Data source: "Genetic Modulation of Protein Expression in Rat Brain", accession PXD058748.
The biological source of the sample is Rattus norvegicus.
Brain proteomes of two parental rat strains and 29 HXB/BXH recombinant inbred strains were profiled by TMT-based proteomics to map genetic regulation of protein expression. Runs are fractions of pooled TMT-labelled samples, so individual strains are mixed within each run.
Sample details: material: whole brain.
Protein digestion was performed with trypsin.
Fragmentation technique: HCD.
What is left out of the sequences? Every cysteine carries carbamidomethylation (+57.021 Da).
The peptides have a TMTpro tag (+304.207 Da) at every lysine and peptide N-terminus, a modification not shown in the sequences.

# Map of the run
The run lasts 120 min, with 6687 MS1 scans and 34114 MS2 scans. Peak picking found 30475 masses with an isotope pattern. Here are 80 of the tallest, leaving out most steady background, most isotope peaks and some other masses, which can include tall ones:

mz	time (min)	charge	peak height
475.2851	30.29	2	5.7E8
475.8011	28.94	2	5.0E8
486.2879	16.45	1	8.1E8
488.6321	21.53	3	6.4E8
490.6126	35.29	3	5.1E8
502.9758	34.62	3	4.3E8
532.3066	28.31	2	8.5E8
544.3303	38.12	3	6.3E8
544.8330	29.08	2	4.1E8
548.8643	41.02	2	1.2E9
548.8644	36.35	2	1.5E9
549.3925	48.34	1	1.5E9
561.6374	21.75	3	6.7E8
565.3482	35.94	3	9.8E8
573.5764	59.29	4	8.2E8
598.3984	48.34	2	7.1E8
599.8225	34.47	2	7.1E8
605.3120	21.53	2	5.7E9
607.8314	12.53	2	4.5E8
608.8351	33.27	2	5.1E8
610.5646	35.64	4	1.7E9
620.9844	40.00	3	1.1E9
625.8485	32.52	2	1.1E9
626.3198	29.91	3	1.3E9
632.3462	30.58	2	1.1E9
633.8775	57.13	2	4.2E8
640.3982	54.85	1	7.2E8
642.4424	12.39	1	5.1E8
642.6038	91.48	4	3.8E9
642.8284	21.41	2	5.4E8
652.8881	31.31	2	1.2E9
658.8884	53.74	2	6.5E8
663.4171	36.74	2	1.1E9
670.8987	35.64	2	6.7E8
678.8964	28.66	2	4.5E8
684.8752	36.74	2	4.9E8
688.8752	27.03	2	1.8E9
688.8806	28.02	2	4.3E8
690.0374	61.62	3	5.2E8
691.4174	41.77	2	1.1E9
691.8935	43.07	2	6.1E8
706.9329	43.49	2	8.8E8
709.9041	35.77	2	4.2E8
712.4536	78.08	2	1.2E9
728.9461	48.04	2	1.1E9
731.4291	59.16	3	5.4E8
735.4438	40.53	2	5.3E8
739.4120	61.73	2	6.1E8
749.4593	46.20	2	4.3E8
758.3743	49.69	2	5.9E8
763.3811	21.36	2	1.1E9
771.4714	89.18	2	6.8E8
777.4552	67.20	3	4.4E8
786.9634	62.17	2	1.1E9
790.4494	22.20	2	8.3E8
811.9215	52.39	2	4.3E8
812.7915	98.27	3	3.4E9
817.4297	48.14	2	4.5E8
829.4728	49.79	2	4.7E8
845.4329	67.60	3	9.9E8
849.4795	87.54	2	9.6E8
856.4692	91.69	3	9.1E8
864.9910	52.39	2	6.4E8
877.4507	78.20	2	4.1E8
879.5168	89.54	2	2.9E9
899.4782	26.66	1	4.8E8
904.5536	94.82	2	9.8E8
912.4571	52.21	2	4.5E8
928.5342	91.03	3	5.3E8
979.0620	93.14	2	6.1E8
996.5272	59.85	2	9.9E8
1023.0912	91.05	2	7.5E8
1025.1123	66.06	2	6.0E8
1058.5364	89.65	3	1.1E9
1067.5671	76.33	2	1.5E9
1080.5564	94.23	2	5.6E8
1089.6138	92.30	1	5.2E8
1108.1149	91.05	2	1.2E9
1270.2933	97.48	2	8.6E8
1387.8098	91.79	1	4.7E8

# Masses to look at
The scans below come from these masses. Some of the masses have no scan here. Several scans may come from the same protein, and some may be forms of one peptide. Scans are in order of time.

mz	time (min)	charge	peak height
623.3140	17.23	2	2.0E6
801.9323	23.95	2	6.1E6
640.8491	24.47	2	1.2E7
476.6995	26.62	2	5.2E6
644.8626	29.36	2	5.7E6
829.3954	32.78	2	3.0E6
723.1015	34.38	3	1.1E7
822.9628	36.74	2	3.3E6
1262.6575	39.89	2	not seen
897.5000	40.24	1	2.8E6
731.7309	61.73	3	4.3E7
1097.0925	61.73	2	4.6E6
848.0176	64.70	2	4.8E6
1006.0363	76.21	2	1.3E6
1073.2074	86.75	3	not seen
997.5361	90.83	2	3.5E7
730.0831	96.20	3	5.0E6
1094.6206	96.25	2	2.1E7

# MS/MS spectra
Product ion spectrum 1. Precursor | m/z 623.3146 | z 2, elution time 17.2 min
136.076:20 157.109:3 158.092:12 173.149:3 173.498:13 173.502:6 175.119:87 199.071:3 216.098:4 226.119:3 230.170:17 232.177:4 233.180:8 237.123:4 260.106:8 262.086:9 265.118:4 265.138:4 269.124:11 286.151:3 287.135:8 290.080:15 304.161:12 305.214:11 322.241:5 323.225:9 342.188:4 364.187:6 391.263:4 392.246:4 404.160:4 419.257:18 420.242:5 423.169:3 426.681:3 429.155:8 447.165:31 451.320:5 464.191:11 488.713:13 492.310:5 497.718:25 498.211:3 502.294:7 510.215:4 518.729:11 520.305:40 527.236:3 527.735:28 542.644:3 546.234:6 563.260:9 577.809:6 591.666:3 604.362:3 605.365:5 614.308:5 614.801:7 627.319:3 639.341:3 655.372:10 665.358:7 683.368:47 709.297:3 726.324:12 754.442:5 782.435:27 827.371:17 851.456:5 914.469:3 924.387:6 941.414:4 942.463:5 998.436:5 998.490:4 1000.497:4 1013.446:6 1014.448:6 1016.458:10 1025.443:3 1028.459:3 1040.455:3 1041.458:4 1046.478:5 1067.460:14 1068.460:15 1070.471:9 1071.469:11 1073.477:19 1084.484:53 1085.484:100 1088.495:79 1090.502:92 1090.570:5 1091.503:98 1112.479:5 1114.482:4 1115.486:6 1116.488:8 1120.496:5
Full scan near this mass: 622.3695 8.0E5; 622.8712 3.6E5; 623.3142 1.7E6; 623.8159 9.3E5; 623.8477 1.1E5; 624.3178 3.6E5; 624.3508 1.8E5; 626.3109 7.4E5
Ion assignments: 136.076 [immonium Y], 157.109 [y_1-H2O], 158.092 [y_1-NH3], 175.119 [y_1], 286.151 [y_2-H2O], 287.135 [y_2-NH3], 304.161 [y_2], 305.214 [cleaved tag], 364.187 [internal TYV], 391.263 [a_1], 419.257 [b_1], 423.169 [internal YVC], 447.165 [y_3-NH3], 464.191 [y_3], 492.310 [a_2], 502.294 [b_2-H2O], 520.305 [b_2], 546.234 [y_4-NH3], 563.260 [y_4], 614.308 [parent-H2O^2], 614.801 [parent-NH3^2], 655.372 [a_3], 665.358 [b_3-H2O], 683.368 [b_3], 709.297 [y_5-NH3], 726.324 [y_5], 754.442 [a_4], 782.435 [b_4], 827.371 [y_6], 914.469 [a_5], 942.463 [b_5]
Best hit: NTYVCER
Confidence in the match: 99%
Other contenders: -

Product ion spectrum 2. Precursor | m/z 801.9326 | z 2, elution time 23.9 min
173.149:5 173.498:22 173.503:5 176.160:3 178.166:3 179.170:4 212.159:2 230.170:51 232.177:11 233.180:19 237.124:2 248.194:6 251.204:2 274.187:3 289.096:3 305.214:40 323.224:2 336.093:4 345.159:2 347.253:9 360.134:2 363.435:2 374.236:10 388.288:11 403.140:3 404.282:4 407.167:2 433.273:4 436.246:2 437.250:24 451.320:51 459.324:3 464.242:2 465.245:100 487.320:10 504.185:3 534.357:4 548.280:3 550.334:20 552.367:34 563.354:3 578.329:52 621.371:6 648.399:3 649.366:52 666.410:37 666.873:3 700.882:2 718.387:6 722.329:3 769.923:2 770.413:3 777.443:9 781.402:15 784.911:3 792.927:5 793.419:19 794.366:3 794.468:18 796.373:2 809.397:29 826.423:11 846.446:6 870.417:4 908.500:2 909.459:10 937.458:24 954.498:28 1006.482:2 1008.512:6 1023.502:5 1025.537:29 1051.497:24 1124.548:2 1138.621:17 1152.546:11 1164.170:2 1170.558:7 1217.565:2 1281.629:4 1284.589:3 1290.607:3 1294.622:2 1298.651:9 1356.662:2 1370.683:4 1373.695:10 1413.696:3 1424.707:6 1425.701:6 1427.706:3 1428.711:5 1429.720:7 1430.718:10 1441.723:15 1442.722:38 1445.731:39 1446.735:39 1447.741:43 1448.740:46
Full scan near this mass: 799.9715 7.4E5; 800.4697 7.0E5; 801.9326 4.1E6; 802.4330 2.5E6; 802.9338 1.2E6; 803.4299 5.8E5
Ion assignments: 289.096 [internal CQ], 305.214 [cleaved tag], 345.159 [internal IAC], 360.134 [internal ACQ], 403.140 [internal CQN], 437.250 [a_1], 451.320 [y_1], 465.245 [b_1], 504.185 [internal CQNT], 534.357 [y_2-H2O], 550.334 [a_2], 552.367 [y_2], 578.329 [b_2], 621.371 [a_3], 648.399 [y_3-H2O], 649.366 [b_3], 666.410 [y_3], 777.443 [y_4-NH3], 781.402 [a_4], 792.927 [parent-H2O^2], 793.419 [parent-NH3^2], 794.468 [y_4], 809.397 [b_4], 909.459 [a_5], 937.458 [b_5], 954.498 [y_5], 1008.512 [y_6-NH3], 1023.502 [a_6], 1025.537 [y_6], 1051.497 [b_6], 1124.548 [a_7], 1138.621 [y_7], 1152.546 [b_7]
Best hit: CIACQNTK
Confidence in the match: 99%
Other contenders: -

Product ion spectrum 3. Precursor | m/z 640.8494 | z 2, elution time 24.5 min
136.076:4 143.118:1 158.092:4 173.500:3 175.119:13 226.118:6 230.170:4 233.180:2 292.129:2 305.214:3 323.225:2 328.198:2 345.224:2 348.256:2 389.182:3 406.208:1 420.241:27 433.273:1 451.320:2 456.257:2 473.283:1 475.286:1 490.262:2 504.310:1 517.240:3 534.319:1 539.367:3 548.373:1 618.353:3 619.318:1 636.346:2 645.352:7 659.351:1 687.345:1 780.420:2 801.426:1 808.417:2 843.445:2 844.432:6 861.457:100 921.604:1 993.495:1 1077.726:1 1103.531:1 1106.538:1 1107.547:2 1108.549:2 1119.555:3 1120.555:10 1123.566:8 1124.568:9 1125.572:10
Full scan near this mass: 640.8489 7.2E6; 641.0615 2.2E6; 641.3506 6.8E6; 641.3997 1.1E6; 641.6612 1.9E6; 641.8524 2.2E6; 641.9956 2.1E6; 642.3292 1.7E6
Ion assignments: 136.076 [immonium Y], 158.092 [y_1-NH3], 175.119 [y_1], 226.118 [internal PQ], 292.129 [internal QY], 305.214 [cleaved tag], 328.198 [y_3-NH3], 345.224 [y_3], 389.182 [internal PQY], 420.241 [b_1], 456.257 [y_4-NH3], 473.283 [y_4], 517.240 [internal PQYQ], 619.318 [y_5-NH3], 636.346 [y_5], 645.352 [b_3], 687.345 [internal PQYQGL], 780.420 [a_4], 808.417 [b_4], 844.432 [y_7-NH3], 861.457 [y_7], 993.495 [b_6]
Best hit: DPQYQGLR
Confidence in the match: 99%
Other contenders: -

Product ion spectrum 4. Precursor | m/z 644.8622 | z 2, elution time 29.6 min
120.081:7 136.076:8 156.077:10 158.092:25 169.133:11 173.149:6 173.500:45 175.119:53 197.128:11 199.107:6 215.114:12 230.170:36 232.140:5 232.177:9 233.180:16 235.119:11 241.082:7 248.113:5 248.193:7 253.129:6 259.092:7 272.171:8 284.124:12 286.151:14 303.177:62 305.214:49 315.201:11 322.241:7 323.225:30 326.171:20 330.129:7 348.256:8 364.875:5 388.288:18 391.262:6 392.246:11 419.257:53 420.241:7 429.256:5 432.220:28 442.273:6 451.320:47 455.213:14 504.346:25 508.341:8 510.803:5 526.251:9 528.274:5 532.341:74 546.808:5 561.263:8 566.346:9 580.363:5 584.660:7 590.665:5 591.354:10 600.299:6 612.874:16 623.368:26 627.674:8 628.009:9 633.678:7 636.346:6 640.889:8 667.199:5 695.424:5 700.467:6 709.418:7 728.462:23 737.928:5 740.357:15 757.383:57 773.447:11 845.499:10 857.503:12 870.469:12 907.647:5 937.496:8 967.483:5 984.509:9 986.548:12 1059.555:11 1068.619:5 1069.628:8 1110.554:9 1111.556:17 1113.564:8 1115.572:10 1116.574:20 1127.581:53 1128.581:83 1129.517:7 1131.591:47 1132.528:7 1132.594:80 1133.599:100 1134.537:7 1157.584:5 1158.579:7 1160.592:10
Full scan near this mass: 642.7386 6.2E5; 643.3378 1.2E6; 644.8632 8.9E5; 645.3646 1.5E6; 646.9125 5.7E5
Ion assignments: 158.092 [y_1-NH3], 175.119 [y_1], 215.114 [y_2-NH3], 232.140 [y_2], 286.151 [y_3-NH3], 303.177 [y_3], 305.214 [cleaved tag], 326.171 [internal PVE], 330.129 [internal EEA], 391.262 [a_1], 419.257 [b_1], 432.220 [y_4], 455.213 [internal PVEE], 504.346 [a_2], 526.251 [internal PVEEA], 532.341 [b_2], 561.263 [y_5], 636.346 [parent-NH3^2], 700.467 [a_4], 728.462 [b_4], 740.357 [y_7-NH3], 757.383 [y_7], 857.503 [b_5], 870.469 [y_8], 986.548 [b_6]
Best hit: NLPVEEAGR
Confidence in the match: 99%
Other contenders: -

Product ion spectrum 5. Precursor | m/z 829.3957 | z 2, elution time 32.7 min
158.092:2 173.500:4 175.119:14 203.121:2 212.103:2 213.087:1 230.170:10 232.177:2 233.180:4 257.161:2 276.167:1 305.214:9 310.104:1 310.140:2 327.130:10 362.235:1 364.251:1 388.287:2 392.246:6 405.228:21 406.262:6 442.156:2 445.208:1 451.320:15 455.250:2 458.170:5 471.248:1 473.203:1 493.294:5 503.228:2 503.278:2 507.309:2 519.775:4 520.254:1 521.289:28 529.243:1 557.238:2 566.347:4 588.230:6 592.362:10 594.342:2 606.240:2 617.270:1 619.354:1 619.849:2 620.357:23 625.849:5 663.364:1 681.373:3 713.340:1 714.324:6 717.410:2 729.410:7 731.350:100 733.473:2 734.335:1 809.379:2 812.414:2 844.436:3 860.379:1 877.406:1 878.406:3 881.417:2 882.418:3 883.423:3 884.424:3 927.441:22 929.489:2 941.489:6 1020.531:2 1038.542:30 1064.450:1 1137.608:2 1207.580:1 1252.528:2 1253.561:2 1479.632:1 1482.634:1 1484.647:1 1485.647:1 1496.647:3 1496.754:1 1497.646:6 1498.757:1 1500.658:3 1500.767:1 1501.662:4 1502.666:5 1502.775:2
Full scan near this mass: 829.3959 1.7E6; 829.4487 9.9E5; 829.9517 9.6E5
Ion assignments: 158.092 [y_1-NH3], 175.119 [y_1], 212.103 [internal PN], 213.087 [internal DP], 257.161 [y_2-NH3], 305.214 [cleaved tag], 327.130 [internal DPN], 405.228 [y_3], 406.262 [b_1], 442.156 [internal DPND], 458.170 [internal MDPN], 503.228 [y_4-NH3], 507.309 [b_2], 520.254 [y_4], 557.238 [internal PNDMV], 566.347 [a_3], 594.342 [b_3], 617.270 [y_5-NH3], 663.364 [b_4-H2O], 681.373 [b_4], 713.340 [y_6-H2O], 714.324 [y_6-NH3], 731.350 [y_6], 812.414 [b_5], 927.441 [b_6], 1064.450 [y_9], 1252.528 [y_11], 1253.561 [b_9]
Best hit: TTSSMDPNDMVR
Confidence in the match: 99%
Other contenders: -
Another precursor seems to contribute: SEVPPDYDK, 2+, precursor 829.45. Ions: 451.320 [y_1], 521.289 [b_2], 620.357 [b_3], 717.410 [b_4], 729.410 [y_3], 844.436 [y_4], 929.489 [b_6], 941.489 [y_5], 1038.542 [y_6], 1137.608 [y_7], 1207.580 [b_8]

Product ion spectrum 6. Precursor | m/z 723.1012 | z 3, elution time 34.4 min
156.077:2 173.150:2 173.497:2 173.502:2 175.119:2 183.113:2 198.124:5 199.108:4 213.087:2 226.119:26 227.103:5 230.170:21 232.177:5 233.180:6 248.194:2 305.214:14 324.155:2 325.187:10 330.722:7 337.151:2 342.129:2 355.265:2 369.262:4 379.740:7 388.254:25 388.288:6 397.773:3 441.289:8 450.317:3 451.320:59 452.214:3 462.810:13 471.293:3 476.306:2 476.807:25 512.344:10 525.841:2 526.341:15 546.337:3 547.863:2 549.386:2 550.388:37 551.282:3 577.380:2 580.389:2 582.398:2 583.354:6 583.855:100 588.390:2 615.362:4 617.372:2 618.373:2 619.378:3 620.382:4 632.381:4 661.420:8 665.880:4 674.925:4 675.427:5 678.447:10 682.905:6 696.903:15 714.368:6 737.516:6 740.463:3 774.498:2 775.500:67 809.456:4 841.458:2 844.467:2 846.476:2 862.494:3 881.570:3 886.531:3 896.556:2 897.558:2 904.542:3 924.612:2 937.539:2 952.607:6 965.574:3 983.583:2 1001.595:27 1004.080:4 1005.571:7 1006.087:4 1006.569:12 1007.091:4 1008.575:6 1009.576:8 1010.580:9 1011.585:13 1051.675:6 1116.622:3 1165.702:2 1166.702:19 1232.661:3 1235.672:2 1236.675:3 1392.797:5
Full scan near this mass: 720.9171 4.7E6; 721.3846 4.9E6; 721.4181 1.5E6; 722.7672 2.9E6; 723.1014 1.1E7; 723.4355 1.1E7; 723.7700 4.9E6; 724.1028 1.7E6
Ion assignments: 198.124 [internal PQ-CO], 199.108 [internal PE-CO], 213.087 [internal DP], 226.119 [internal PQ], 227.103 [internal PE], 305.214 [cleaved tag], 324.155 [internal PEP], 325.187 [internal PQV], 342.129 [internal DPE], 369.262 [b_1^2], 379.740 [y_4-NH3^2], 388.254 [y_4^2], 397.773 [b_2^2], 441.289 [b_3^2], 451.320 [y_1], 452.214 [internal PEPQ], 476.807 [b_4^2], 526.341 [b_5^2], 550.388 [y_2], 551.282 [internal PEPQV], 583.855 [b_6^2], 632.381 [b_7^2], 661.420 [y_3-NH3], 678.447 [y_3], 696.903 [b_8^2], 737.516 [b_1], 775.500 [y_4], 809.456 [b_10^2], 881.570 [b_3], 886.531 [y_5-H2O], 904.542 [y_5], 924.612 [a_4], 952.607 [b_4], 983.583 [y_6-H2O], 1001.595 [y_6], 1051.675 [b_5], 1116.622 [y_7], 1166.702 [b_6], 1392.797 [b_8]
Best hit: KGSAVDPEPQVK
Confidence in the match: 99%
Other contenders: -

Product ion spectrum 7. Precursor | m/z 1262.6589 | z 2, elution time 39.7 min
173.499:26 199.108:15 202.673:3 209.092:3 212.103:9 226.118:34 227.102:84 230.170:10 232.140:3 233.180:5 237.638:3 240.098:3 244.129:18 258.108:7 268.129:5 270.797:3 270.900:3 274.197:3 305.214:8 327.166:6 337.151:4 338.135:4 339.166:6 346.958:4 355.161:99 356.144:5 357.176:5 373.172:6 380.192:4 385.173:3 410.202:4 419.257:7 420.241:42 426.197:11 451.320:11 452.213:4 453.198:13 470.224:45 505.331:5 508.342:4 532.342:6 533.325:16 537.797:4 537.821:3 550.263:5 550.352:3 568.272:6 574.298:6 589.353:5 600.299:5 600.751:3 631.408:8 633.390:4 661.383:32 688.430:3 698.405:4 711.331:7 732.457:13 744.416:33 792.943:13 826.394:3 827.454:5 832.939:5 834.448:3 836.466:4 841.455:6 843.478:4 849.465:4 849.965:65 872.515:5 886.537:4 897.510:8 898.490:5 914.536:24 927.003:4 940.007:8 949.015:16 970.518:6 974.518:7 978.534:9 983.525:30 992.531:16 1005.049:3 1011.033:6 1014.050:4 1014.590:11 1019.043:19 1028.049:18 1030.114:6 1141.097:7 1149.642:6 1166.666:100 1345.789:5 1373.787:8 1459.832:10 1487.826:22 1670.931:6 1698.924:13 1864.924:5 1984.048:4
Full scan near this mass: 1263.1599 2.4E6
Ion assignments: 199.108 [internal PT], 212.103 [internal NP], 226.118 [y_2-H2O], 227.102 [y_2-NH3], 240.098 [internal EQ-H2O], 244.129 [y_2], 258.108 [internal EQ], 305.214 [cleaved tag], 355.161 [y_3-H2O], 356.144 [y_3-NH3], 357.176 [internal PTSA], 373.172 [y_3], 380.192 [internal PPAN], 385.173 [internal SAPE], 410.202 [internal PNPT], 420.241 [b_1], 426.197 [internal APEQ], 452.213 [y_4-H2O], 453.198 [y_4-NH3], 470.224 [y_4], 505.331 [a_2], 533.325 [b_2], 568.272 [internal PNPTSA], 574.298 [internal PPPPAN], 633.390 [a_3], 661.383 [b_3], 711.331 [y_7-H2O], 744.416 [b_11^2], 792.943 [b_12^2], 826.394 [y_8], 841.455 [b_13-NH3^2], 849.965 [b_13^2], 886.537 [a_5], 897.510 [b_5-NH3], 898.490 [b_14^2], 914.536 [b_5], 940.007 [b_15-H2O^2], 949.015 [b_15^2], 983.525 [b_16-H2O^2], 992.531 [b_16^2], 1019.043 [b_17-H2O^2], 1028.049 [b_17^2], 1141.097 [b_19^2], 1345.789 [a_10], 1373.787 [b_10], 1459.832 [a_11], 1487.826 [b_11], 1670.931 [a_13], 1698.924 [b_13], 1984.048 [b_16]
Best hit: DIQPRPPPPANPNPTSAPEQP
Confidence in the match: 99%
Other contenders: -

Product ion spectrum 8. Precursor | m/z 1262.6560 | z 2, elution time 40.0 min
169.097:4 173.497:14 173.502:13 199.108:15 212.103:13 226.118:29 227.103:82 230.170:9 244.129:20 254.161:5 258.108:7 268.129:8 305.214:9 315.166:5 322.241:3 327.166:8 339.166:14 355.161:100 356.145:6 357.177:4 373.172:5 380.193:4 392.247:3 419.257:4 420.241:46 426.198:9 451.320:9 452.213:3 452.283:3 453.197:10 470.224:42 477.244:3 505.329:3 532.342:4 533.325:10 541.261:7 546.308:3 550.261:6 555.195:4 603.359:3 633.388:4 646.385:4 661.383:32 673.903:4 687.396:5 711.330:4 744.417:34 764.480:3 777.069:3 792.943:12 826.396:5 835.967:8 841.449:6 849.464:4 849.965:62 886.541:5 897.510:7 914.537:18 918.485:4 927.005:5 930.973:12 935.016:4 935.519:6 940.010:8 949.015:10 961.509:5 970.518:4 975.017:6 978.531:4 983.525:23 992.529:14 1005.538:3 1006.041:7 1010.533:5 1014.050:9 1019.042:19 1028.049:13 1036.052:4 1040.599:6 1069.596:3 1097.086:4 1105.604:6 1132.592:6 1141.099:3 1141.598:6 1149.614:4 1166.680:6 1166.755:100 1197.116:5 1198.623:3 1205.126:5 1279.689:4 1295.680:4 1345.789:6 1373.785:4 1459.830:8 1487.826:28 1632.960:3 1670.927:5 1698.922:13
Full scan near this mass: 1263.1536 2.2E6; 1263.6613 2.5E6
The same precursor as scan 7 and at about the same time. Recurring here: scan 7's b_15^2, b_16^2, b_17^2, b_19^2, y_2, y_3, y_4 and y_8.
Ion assignments: 169.097 [internal PA], 199.108 [internal PT], 212.103 [internal NP], 226.118 [y_2-H2O], 227.103 [y_2-NH3], 244.129 [y_2], 254.161 [internal PR], 258.108 [internal EQ], 305.214 [cleaved tag], 355.161 [y_3-H2O], 356.145 [y_3-NH3], 357.177 [internal PTSA], 373.172 [y_3], 380.193 [internal PPAN], 392.247 [a_1], 420.241 [b_1], 426.198 [internal APEQ], 452.213 [y_4-H2O], 453.197 [y_4-NH3], 470.224 [y_4], 477.244 [internal PPPAN], 505.329 [a_2], 533.325 [b_2], 541.261 [y_5], 633.388 [a_3], 661.383 [b_3], 687.396 [b_10^2], 711.330 [y_7-H2O], 744.417 [b_11^2], 792.943 [b_12^2], 826.396 [y_8], 841.449 [b_13-NH3^2], 849.965 [b_13^2], 886.541 [a_5], 897.510 [b_5-NH3], 914.537 [b_5], 940.010 [b_15-H2O^2], 949.015 [b_15^2], 983.525 [b_16-H2O^2], 992.529 [b_16^2], 1019.042 [b_17-H2O^2], 1028.049 [b_17^2], 1132.592 [b_19-NH3^2], 1141.099 [b_19^2], 1141.598 [b_19^2 iso1], 1205.126 [b_20^2], 1345.789 [a_10], 1373.785 [b_10], 1459.830 [a_11], 1487.826 [b_11], 1670.927 [a_13], 1698.922 [b_13]
Best hit: DIQPRPPPPANPNPTSAPEQP
Confidence in the match: 99%
Other contenders: -

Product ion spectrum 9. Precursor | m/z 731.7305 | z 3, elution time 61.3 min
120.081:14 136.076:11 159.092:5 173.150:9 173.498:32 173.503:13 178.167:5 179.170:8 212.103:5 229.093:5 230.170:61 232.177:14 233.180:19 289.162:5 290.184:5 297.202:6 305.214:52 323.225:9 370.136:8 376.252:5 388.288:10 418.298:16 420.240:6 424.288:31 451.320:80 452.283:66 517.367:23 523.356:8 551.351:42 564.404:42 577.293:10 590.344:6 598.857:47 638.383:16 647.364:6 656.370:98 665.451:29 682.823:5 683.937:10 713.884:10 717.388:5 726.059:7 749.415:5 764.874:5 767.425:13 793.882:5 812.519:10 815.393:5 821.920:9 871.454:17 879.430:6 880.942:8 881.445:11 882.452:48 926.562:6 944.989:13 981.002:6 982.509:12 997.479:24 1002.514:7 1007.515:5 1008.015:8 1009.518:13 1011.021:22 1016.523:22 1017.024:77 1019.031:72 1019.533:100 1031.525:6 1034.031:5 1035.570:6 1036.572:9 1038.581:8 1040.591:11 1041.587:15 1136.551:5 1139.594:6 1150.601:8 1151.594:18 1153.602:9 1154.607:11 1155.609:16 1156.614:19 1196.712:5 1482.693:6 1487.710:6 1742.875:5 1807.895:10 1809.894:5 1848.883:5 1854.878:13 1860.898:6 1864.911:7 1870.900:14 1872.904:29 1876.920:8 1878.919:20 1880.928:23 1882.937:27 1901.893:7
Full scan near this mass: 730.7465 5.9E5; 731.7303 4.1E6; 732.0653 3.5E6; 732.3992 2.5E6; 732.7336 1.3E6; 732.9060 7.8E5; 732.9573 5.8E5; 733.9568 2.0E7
Ion assignments: 120.081 [immonium F], 305.214 [cleaved tag], 424.288 [a_1], 451.320 [y_1], 452.283 [b_1], 523.356 [a_2], 551.351 [b_2], 564.404 [y_2], 577.293 [b_7^2], 590.344 [y_7-NH3^2], 598.857 [y_7^2], 638.383 [b_3], 647.364 [y_8-H2O^2], 656.370 [y_8^2], 665.451 [y_3], 682.823 [b_9-NH3^2], 713.884 [y_9^2], 726.059 [parent-NH3^3], 749.415 [b_4-H2O], 764.874 [b_10^2], 767.425 [b_4], 812.519 [y_4], 815.393 [b_11^2], 821.920 [y_11^2], 871.454 [y_12^2], 882.452 [b_5], 926.562 [y_5], 997.479 [b_6], 1136.551 [b_7-NH3], 1196.712 [y_7], 1742.875 [b_12]
Best hit: FVSEDDRNNFTLK
Confidence in the match: 99%
Other contenders: -

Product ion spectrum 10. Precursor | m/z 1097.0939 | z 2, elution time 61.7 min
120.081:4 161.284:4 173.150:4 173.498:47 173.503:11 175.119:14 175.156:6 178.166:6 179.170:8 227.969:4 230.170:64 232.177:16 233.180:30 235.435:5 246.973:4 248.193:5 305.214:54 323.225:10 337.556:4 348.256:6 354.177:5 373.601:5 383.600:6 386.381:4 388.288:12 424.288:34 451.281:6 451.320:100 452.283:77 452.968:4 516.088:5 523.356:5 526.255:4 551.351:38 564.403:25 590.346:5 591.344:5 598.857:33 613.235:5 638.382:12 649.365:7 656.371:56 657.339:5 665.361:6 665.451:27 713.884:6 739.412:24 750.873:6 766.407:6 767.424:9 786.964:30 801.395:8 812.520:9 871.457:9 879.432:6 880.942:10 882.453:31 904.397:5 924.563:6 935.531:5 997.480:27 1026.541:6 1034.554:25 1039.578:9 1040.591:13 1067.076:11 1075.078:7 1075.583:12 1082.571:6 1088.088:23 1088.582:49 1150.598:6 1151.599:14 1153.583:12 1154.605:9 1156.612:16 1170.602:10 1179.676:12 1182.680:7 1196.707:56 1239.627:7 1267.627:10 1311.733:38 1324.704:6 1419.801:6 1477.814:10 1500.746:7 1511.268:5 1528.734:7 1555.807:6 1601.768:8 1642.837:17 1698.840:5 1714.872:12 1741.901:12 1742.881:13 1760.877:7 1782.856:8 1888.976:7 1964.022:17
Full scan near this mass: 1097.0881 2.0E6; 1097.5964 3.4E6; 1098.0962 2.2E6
The same neutral mass as scan 9, at another charge and at about the same time. The peaks in common include scan 9's y_2, y_3, y_4, y_7, y_7^2, y_8^2, y_9^2 and y_12^2.
Ion assignments: 120.081 [immonium F], 305.214 [cleaved tag], 424.288 [a_1], 451.320 [y_1], 452.283 [b_1], 523.356 [a_2], 551.351 [b_2], 564.403 [y_2], 590.346 [y_7-NH3^2], 598.857 [y_7^2], 638.382 [b_3], 656.371 [y_8^2], 665.451 [y_3], 713.884 [y_9^2], 767.424 [b_4], 812.520 [y_4], 871.457 [y_12^2], 882.453 [b_5], 997.480 [b_6], 1088.088 [parent-H2O^2], 1088.582 [parent-NH3^2], 1153.583 [b_7], 1179.676 [y_7-NH3], 1196.707 [y_7], 1239.627 [a_8], 1267.627 [b_8], 1311.733 [y_8], 1500.746 [a_10], 1528.734 [b_10], 1555.807 [y_10], 1642.837 [y_11], 1714.872 [a_12], 1741.901 [y_12], 1742.881 [b_12]
Best hit: FVSEDDRNNFTLK
Confidence in the match: 99%
Other contenders: -

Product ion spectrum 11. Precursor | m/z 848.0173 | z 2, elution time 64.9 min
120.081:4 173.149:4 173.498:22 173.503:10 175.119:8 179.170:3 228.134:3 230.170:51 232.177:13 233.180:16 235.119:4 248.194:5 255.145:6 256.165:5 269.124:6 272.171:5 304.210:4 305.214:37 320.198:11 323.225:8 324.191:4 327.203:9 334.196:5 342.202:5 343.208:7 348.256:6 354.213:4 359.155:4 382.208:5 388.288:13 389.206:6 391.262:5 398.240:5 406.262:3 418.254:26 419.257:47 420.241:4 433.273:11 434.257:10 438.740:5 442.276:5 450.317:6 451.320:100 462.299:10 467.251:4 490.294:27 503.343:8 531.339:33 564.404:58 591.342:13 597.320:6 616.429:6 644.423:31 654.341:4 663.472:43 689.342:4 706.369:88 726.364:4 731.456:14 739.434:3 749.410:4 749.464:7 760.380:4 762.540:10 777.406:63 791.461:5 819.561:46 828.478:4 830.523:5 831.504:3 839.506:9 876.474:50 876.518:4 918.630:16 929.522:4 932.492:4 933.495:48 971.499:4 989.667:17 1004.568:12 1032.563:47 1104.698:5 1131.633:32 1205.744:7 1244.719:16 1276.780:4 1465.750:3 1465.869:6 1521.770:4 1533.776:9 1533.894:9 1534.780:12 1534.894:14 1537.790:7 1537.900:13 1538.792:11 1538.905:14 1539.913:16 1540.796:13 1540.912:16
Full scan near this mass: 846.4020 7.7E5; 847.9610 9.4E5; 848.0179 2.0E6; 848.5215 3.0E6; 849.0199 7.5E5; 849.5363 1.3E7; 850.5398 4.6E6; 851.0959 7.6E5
Ion assignments: 228.134 [internal AVG], 256.165 [internal VGV], 305.214 [cleaved tag], 327.203 [internal AVGV], 359.155 [internal ATDA], 391.262 [a_1], 419.257 [b_1], 451.320 [y_1], 462.299 [a_2], 490.294 [b_2], 564.404 [y_2], 591.342 [b_3], 663.472 [y_3], 689.342 [b_4-NH3], 706.369 [b_4], 749.410 [a_5], 760.380 [b_5-NH3], 762.540 [y_4], 777.406 [b_5], 819.561 [y_5], 839.506 [parent-NH3^2], 876.474 [b_6], 918.630 [y_6], 933.495 [b_7], 989.667 [y_7], 1004.568 [a_8], 1032.563 [b_8], 1104.698 [y_8], 1131.633 [b_9], 1205.744 [y_9], 1244.719 [b_10], 1276.780 [y_10]
Best hit: NATDAVGVVLK
Confidence in the match: 99%
Other contenders: -

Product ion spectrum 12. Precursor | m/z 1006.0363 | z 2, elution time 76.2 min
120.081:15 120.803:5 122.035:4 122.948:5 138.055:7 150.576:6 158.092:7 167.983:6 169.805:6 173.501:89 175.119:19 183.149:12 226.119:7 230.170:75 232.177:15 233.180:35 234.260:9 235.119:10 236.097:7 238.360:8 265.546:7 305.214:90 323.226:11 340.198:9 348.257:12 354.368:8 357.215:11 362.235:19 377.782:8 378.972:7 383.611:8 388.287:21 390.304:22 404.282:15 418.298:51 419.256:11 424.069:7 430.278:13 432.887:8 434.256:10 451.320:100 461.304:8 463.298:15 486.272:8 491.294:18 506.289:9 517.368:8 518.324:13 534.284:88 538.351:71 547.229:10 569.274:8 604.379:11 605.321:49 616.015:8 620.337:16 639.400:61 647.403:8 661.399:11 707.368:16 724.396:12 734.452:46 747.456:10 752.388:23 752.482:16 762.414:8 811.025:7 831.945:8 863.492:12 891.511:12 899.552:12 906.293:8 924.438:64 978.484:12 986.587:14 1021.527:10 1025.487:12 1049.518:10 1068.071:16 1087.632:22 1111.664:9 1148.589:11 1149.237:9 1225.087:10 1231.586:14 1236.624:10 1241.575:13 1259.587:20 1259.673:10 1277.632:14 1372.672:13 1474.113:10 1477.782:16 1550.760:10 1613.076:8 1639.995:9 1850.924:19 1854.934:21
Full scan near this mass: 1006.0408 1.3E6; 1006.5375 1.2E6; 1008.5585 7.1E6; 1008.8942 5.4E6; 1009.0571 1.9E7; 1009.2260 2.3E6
Ion assignments: 120.081 [immonium F], 305.214 [cleaved tag], 362.235 [b_1], 419.256 [b_2], 451.320 [y_1], 506.289 [a_3], 534.284 [b_3], 538.351 [y_2], 605.321 [b_4], 639.400 [y_3], 724.396 [a_5], 752.388 [b_5], 752.482 [y_4], 899.552 [y_5], 924.438 [b_7], 986.587 [y_6], 1025.487 [b_8], 1087.632 [y_7], 1231.586 [a_10], 1241.575 [b_10-H2O], 1259.587 [b_10], 1259.673 [y_9], 1372.672 [b_11], 1477.782 [y_11]
Best hit: GGDAFGDTSFLTSK
Confidence in the match: 99%
Other contenders: -

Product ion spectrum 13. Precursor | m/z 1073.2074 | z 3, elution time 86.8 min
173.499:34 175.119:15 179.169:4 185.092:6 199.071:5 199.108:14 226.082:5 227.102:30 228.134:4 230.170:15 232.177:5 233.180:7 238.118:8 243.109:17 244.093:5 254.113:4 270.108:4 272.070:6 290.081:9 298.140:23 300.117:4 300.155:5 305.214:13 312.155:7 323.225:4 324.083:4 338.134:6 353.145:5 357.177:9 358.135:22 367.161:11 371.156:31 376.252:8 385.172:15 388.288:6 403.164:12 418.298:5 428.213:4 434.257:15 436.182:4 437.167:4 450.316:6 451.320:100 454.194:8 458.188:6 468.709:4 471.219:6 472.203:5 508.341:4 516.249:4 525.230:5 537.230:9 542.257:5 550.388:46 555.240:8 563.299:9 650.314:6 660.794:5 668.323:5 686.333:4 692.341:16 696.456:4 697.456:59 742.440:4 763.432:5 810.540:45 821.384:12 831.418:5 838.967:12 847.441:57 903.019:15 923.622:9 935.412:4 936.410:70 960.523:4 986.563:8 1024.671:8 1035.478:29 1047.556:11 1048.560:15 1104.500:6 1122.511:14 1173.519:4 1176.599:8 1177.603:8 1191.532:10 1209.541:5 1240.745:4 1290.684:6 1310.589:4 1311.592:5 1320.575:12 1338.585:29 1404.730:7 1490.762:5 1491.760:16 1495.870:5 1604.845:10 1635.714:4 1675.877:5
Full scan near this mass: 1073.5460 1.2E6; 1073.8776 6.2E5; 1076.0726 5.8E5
Ion assignments: 185.092 [internal SP], 199.108 [internal EP-CO], 227.102 [internal EP], 298.140 [internal PEA], 305.214 [cleaved tag], 371.156 [internal PSAD], 385.172 [internal PEAS], 434.257 [b_1], 451.320 [y_1], 472.203 [internal PSADT], 550.388 [y_2], 563.299 [b_2], 692.341 [b_3], 697.456 [y_3], 810.540 [y_4], 821.384 [b_4], 923.622 [y_5], 936.410 [b_5], 1024.671 [y_6], 1035.478 [b_6], 1048.560 [y_17^2], 1104.500 [b_7-H2O], 1122.511 [b_7], 1191.532 [b_8-H2O], 1209.541 [b_8], 1240.745 [y_8], 1310.589 [a_9], 1311.592 [a_9 iso1], 1320.575 [b_9-H2O], 1338.585 [b_9], 1495.870 [y_11], 1635.714 [b_12]
Best hit: EEEEDVSSEPEASPSADTTILFVK
Confidence in the match: 99%
Other contenders: -

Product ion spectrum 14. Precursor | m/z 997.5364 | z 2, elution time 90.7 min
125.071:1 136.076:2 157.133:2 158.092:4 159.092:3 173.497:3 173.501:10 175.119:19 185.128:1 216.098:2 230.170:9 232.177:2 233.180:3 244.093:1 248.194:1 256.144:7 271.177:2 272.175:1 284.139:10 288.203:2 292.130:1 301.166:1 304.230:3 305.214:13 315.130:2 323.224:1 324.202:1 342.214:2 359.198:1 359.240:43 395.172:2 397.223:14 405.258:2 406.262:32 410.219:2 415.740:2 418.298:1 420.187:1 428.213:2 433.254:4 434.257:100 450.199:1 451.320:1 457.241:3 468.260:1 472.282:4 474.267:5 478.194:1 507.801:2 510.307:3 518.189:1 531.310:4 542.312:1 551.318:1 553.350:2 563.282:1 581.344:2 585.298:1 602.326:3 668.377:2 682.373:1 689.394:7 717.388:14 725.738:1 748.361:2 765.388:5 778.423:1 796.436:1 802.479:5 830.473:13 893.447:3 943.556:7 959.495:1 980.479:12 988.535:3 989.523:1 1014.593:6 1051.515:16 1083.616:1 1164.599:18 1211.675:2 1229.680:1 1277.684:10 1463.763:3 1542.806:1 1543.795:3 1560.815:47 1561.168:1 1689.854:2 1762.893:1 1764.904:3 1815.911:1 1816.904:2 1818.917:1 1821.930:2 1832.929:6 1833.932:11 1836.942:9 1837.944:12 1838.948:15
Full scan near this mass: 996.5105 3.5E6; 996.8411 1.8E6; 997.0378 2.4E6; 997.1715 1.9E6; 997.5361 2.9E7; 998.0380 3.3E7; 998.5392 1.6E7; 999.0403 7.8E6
Ion assignments: 136.076 [immonium Y], 157.133 [internal LA-CO], 158.092 [y_1-NH3], 159.092 [immonium W], 175.119 [y_1], 185.128 [internal LA], 216.098 [internal SQ], 244.093 [internal QD], 256.144 [internal PW-CO], 271.177 [y_2-NH3], 284.139 [internal PW], 288.203 [y_2], 292.130 [internal QY], 305.214 [cleaved tag], 315.130 [internal QDA], 342.214 [y_3-NH3], 359.240 [y_3], 397.223 [internal PWL], 406.262 [a_1], 420.187 [internal QYQ], 428.213 [internal QDAI], 434.257 [b_1], 450.199 [internal ASQY], 457.241 [y_4-NH3], 474.267 [y_4], 478.194 [internal YQDA], 510.307 [internal PWLL], 531.310 [b_2], 581.344 [internal PWLLA], 585.298 [y_5-NH3], 602.326 [y_5], 668.377 [internal PWLLAS], 689.394 [a_3], 717.388 [b_3], 748.361 [y_6-NH3], 765.388 [y_6], 802.479 [a_4], 830.473 [b_4], 893.447 [y_7], 943.556 [b_5], 980.479 [y_8], 988.535 [parent-H2O^2], 1014.593 [b_6], 1051.515 [y_9], 1083.616 [b_7-H2O], 1164.599 [y_10], 1211.675 [b_8-H2O], 1229.680 [b_8], 1277.684 [y_11], 1463.763 [y_12], 1542.806 [y_13-H2O], 1543.795 [y_13-NH3], 1560.815 [y_13], 1689.854 [b_12-NH3]
Best hit: EPWLLASQYQDAIR
Confidence in the match: 99%
Other contenders: -

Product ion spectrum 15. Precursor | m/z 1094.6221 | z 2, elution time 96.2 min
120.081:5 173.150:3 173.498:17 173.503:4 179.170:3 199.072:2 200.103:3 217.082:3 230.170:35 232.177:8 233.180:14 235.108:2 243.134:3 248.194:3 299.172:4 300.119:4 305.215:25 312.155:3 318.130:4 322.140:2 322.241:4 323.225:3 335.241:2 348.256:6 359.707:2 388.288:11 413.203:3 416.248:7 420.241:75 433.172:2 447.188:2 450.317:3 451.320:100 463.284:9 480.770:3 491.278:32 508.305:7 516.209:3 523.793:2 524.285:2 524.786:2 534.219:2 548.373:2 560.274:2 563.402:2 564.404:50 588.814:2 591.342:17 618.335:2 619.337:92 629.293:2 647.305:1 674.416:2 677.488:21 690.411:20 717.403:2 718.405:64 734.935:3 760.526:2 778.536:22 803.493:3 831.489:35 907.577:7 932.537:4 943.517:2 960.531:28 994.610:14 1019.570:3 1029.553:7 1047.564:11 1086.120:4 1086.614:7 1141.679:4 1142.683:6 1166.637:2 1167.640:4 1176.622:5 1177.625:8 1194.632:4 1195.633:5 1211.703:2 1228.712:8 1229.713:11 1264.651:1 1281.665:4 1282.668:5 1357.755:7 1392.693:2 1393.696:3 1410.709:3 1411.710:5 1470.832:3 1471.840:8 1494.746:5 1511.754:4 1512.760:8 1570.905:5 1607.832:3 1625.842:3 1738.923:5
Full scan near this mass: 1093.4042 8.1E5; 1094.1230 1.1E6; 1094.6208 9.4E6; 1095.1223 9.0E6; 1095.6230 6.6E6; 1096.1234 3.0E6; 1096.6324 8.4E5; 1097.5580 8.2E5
Ion assignments: 120.081 [immonium F], 199.072 [internal ES-H2O], 200.103 [internal AQ], 217.082 [internal ES], 235.108 [internal SF], 243.134 [internal LE], 299.172 [internal AQV], 300.119 [internal SET-H2O], 305.215 [cleaved tag], 318.130 [internal SET], 322.140 [internal SFS], 420.241 [b_1], 451.320 [y_1], 463.284 [a_2], 491.278 [b_2], 564.404 [y_2], 591.342 [a_3], 619.337 [b_3], 677.488 [y_3], 690.411 [a_4], 718.405 [b_4], 760.526 [y_4-H2O], 778.536 [y_4], 803.493 [a_5], 831.489 [b_5], 907.577 [y_5], 932.537 [a_6], 960.531 [b_6], 994.610 [y_6], 1019.570 [a_7], 1029.553 [b_7-H2O], 1047.564 [b_7], 1141.679 [y_7], 1166.637 [a_8], 1176.622 [b_8-H2O], 1194.632 [b_8], 1195.633 [b_8 iso1], 1228.712 [y_8], 1229.713 [y_8 iso1], 1281.665 [b_9], 1282.668 [b_9 iso1], 1357.755 [y_9], 1392.693 [b_10-H2O], 1393.696 [b_10-H2O iso1], 1410.709 [b_10], 1411.710 [b_10 iso1], 1470.832 [y_10], 1511.754 [b_11], 1512.760 [b_11 iso1]
Best hit: DAQVLESFSETLLK
Confidence in the match: 99%
Other contenders: -

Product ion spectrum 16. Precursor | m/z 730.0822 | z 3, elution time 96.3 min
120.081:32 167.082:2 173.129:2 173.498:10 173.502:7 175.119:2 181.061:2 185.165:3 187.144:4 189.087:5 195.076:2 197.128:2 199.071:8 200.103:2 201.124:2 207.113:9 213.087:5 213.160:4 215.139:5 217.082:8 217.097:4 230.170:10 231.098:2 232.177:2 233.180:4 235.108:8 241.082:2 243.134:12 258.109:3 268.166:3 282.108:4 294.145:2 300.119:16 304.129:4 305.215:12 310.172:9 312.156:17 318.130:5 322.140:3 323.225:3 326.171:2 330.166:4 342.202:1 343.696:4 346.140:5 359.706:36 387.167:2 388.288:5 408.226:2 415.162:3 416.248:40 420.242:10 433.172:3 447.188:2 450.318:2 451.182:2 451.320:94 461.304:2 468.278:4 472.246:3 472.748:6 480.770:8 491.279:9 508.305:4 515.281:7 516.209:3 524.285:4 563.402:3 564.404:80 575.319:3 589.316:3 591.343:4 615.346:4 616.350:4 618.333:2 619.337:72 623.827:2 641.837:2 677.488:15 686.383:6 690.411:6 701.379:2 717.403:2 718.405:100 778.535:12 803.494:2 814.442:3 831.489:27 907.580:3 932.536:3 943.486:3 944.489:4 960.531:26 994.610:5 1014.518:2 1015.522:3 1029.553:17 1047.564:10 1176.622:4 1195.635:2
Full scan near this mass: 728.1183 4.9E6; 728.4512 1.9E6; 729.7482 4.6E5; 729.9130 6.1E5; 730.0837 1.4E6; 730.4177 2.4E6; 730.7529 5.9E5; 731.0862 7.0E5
The same neutral mass as scan 15, at another charge and at about the same time. The peaks in common include that scan's b_6, b_7, y_1, y_2, y_3, y_4, y_5 and y_6.
Ion assignments: 120.081 [immonium F], 185.165 [internal VL-CO], 187.144 [internal TL-CO], 189.087 [internal ES-CO], 197.128 [internal TL-H2O], 199.071 [internal ES-H2O], 200.103 [internal AQ], 207.113 [internal SF-CO], 213.087 [internal ET-H2O], 213.160 [internal VL], 215.139 [internal TL], 217.082 [internal ES], 217.097 [internal SF-H2O], 231.098 [internal ET], 235.108 [internal SF], 243.134 [internal LE], 300.119 [internal SET-H2O], 304.129 [internal SFS-H2O], 305.215 [cleaved tag], 312.156 [internal LES-H2O], 318.130 [internal SET], 322.140 [internal SFS], 330.166 [internal LES], 342.202 [internal VLE], 420.242 [b_1], 451.182 [internal ESFS], 451.320 [y_1], 491.279 [b_2], 564.404 [y_2], 591.343 [a_3], 619.337 [b_3], 677.488 [y_3], 690.411 [a_4], 701.379 [b_4-NH3], 718.405 [b_4], 778.535 [y_4], 803.494 [a_5], 831.489 [b_5], 907.580 [y_5], 932.536 [a_6], 960.531 [b_6], 994.610 [y_6], 1029.553 [b_7-H2O], 1047.564 [b_7], 1176.622 [b_8-H2O]
Best hit: DAQVLESFSETLLK
Confidence in the match: 99%
Other contenders: -

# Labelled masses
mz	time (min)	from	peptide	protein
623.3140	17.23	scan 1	NTYVCER	Mark1
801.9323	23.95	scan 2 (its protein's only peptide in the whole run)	CIACQNTK	Ranbp2 (rests on one peptide)
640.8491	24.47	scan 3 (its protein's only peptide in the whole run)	DPQYQGLR	Sars2 (rests on one peptide)
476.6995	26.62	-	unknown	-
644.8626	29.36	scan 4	NLPVEEAGR	Cat
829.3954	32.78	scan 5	TTSSMDPNDMVR	Mark1
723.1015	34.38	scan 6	KGSAVDPEPQVK	Hp1bp3
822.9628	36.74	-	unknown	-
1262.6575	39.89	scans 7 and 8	DIQPRPPPPANPNPTSAPEQP	Cpne9
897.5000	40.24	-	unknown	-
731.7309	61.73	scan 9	FVSEDDRNNFTLK	Hspa4
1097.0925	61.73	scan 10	FVSEDDRNNFTLK	Hspa4
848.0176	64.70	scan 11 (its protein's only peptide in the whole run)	NATDAVGVVLK	Dap3 (rests on one peptide)
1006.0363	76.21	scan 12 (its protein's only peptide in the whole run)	GGDAFGDTSFLTSK	Cdc42ep4 (rests on one peptide)
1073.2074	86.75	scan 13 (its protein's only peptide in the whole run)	EEEEDVSSEPEASPSADTTILFVK	Ssr1 (rests on one peptide)
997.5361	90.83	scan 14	EPWLLASQYQDAIR	Ganab
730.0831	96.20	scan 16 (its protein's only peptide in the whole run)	DAQVLESFSETLLK	Tbcd (rests on one peptide)
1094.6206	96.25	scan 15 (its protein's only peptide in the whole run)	DAQVLESFSETLLK	Tbcd (rests on one peptide)

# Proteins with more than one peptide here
- Scans 1 and 5: 2 peptides of Serine/threonine-protein kinase MARK1 (Mark1, O08678). These scans cover residues 503-509 and 706-717 of its 793 residues.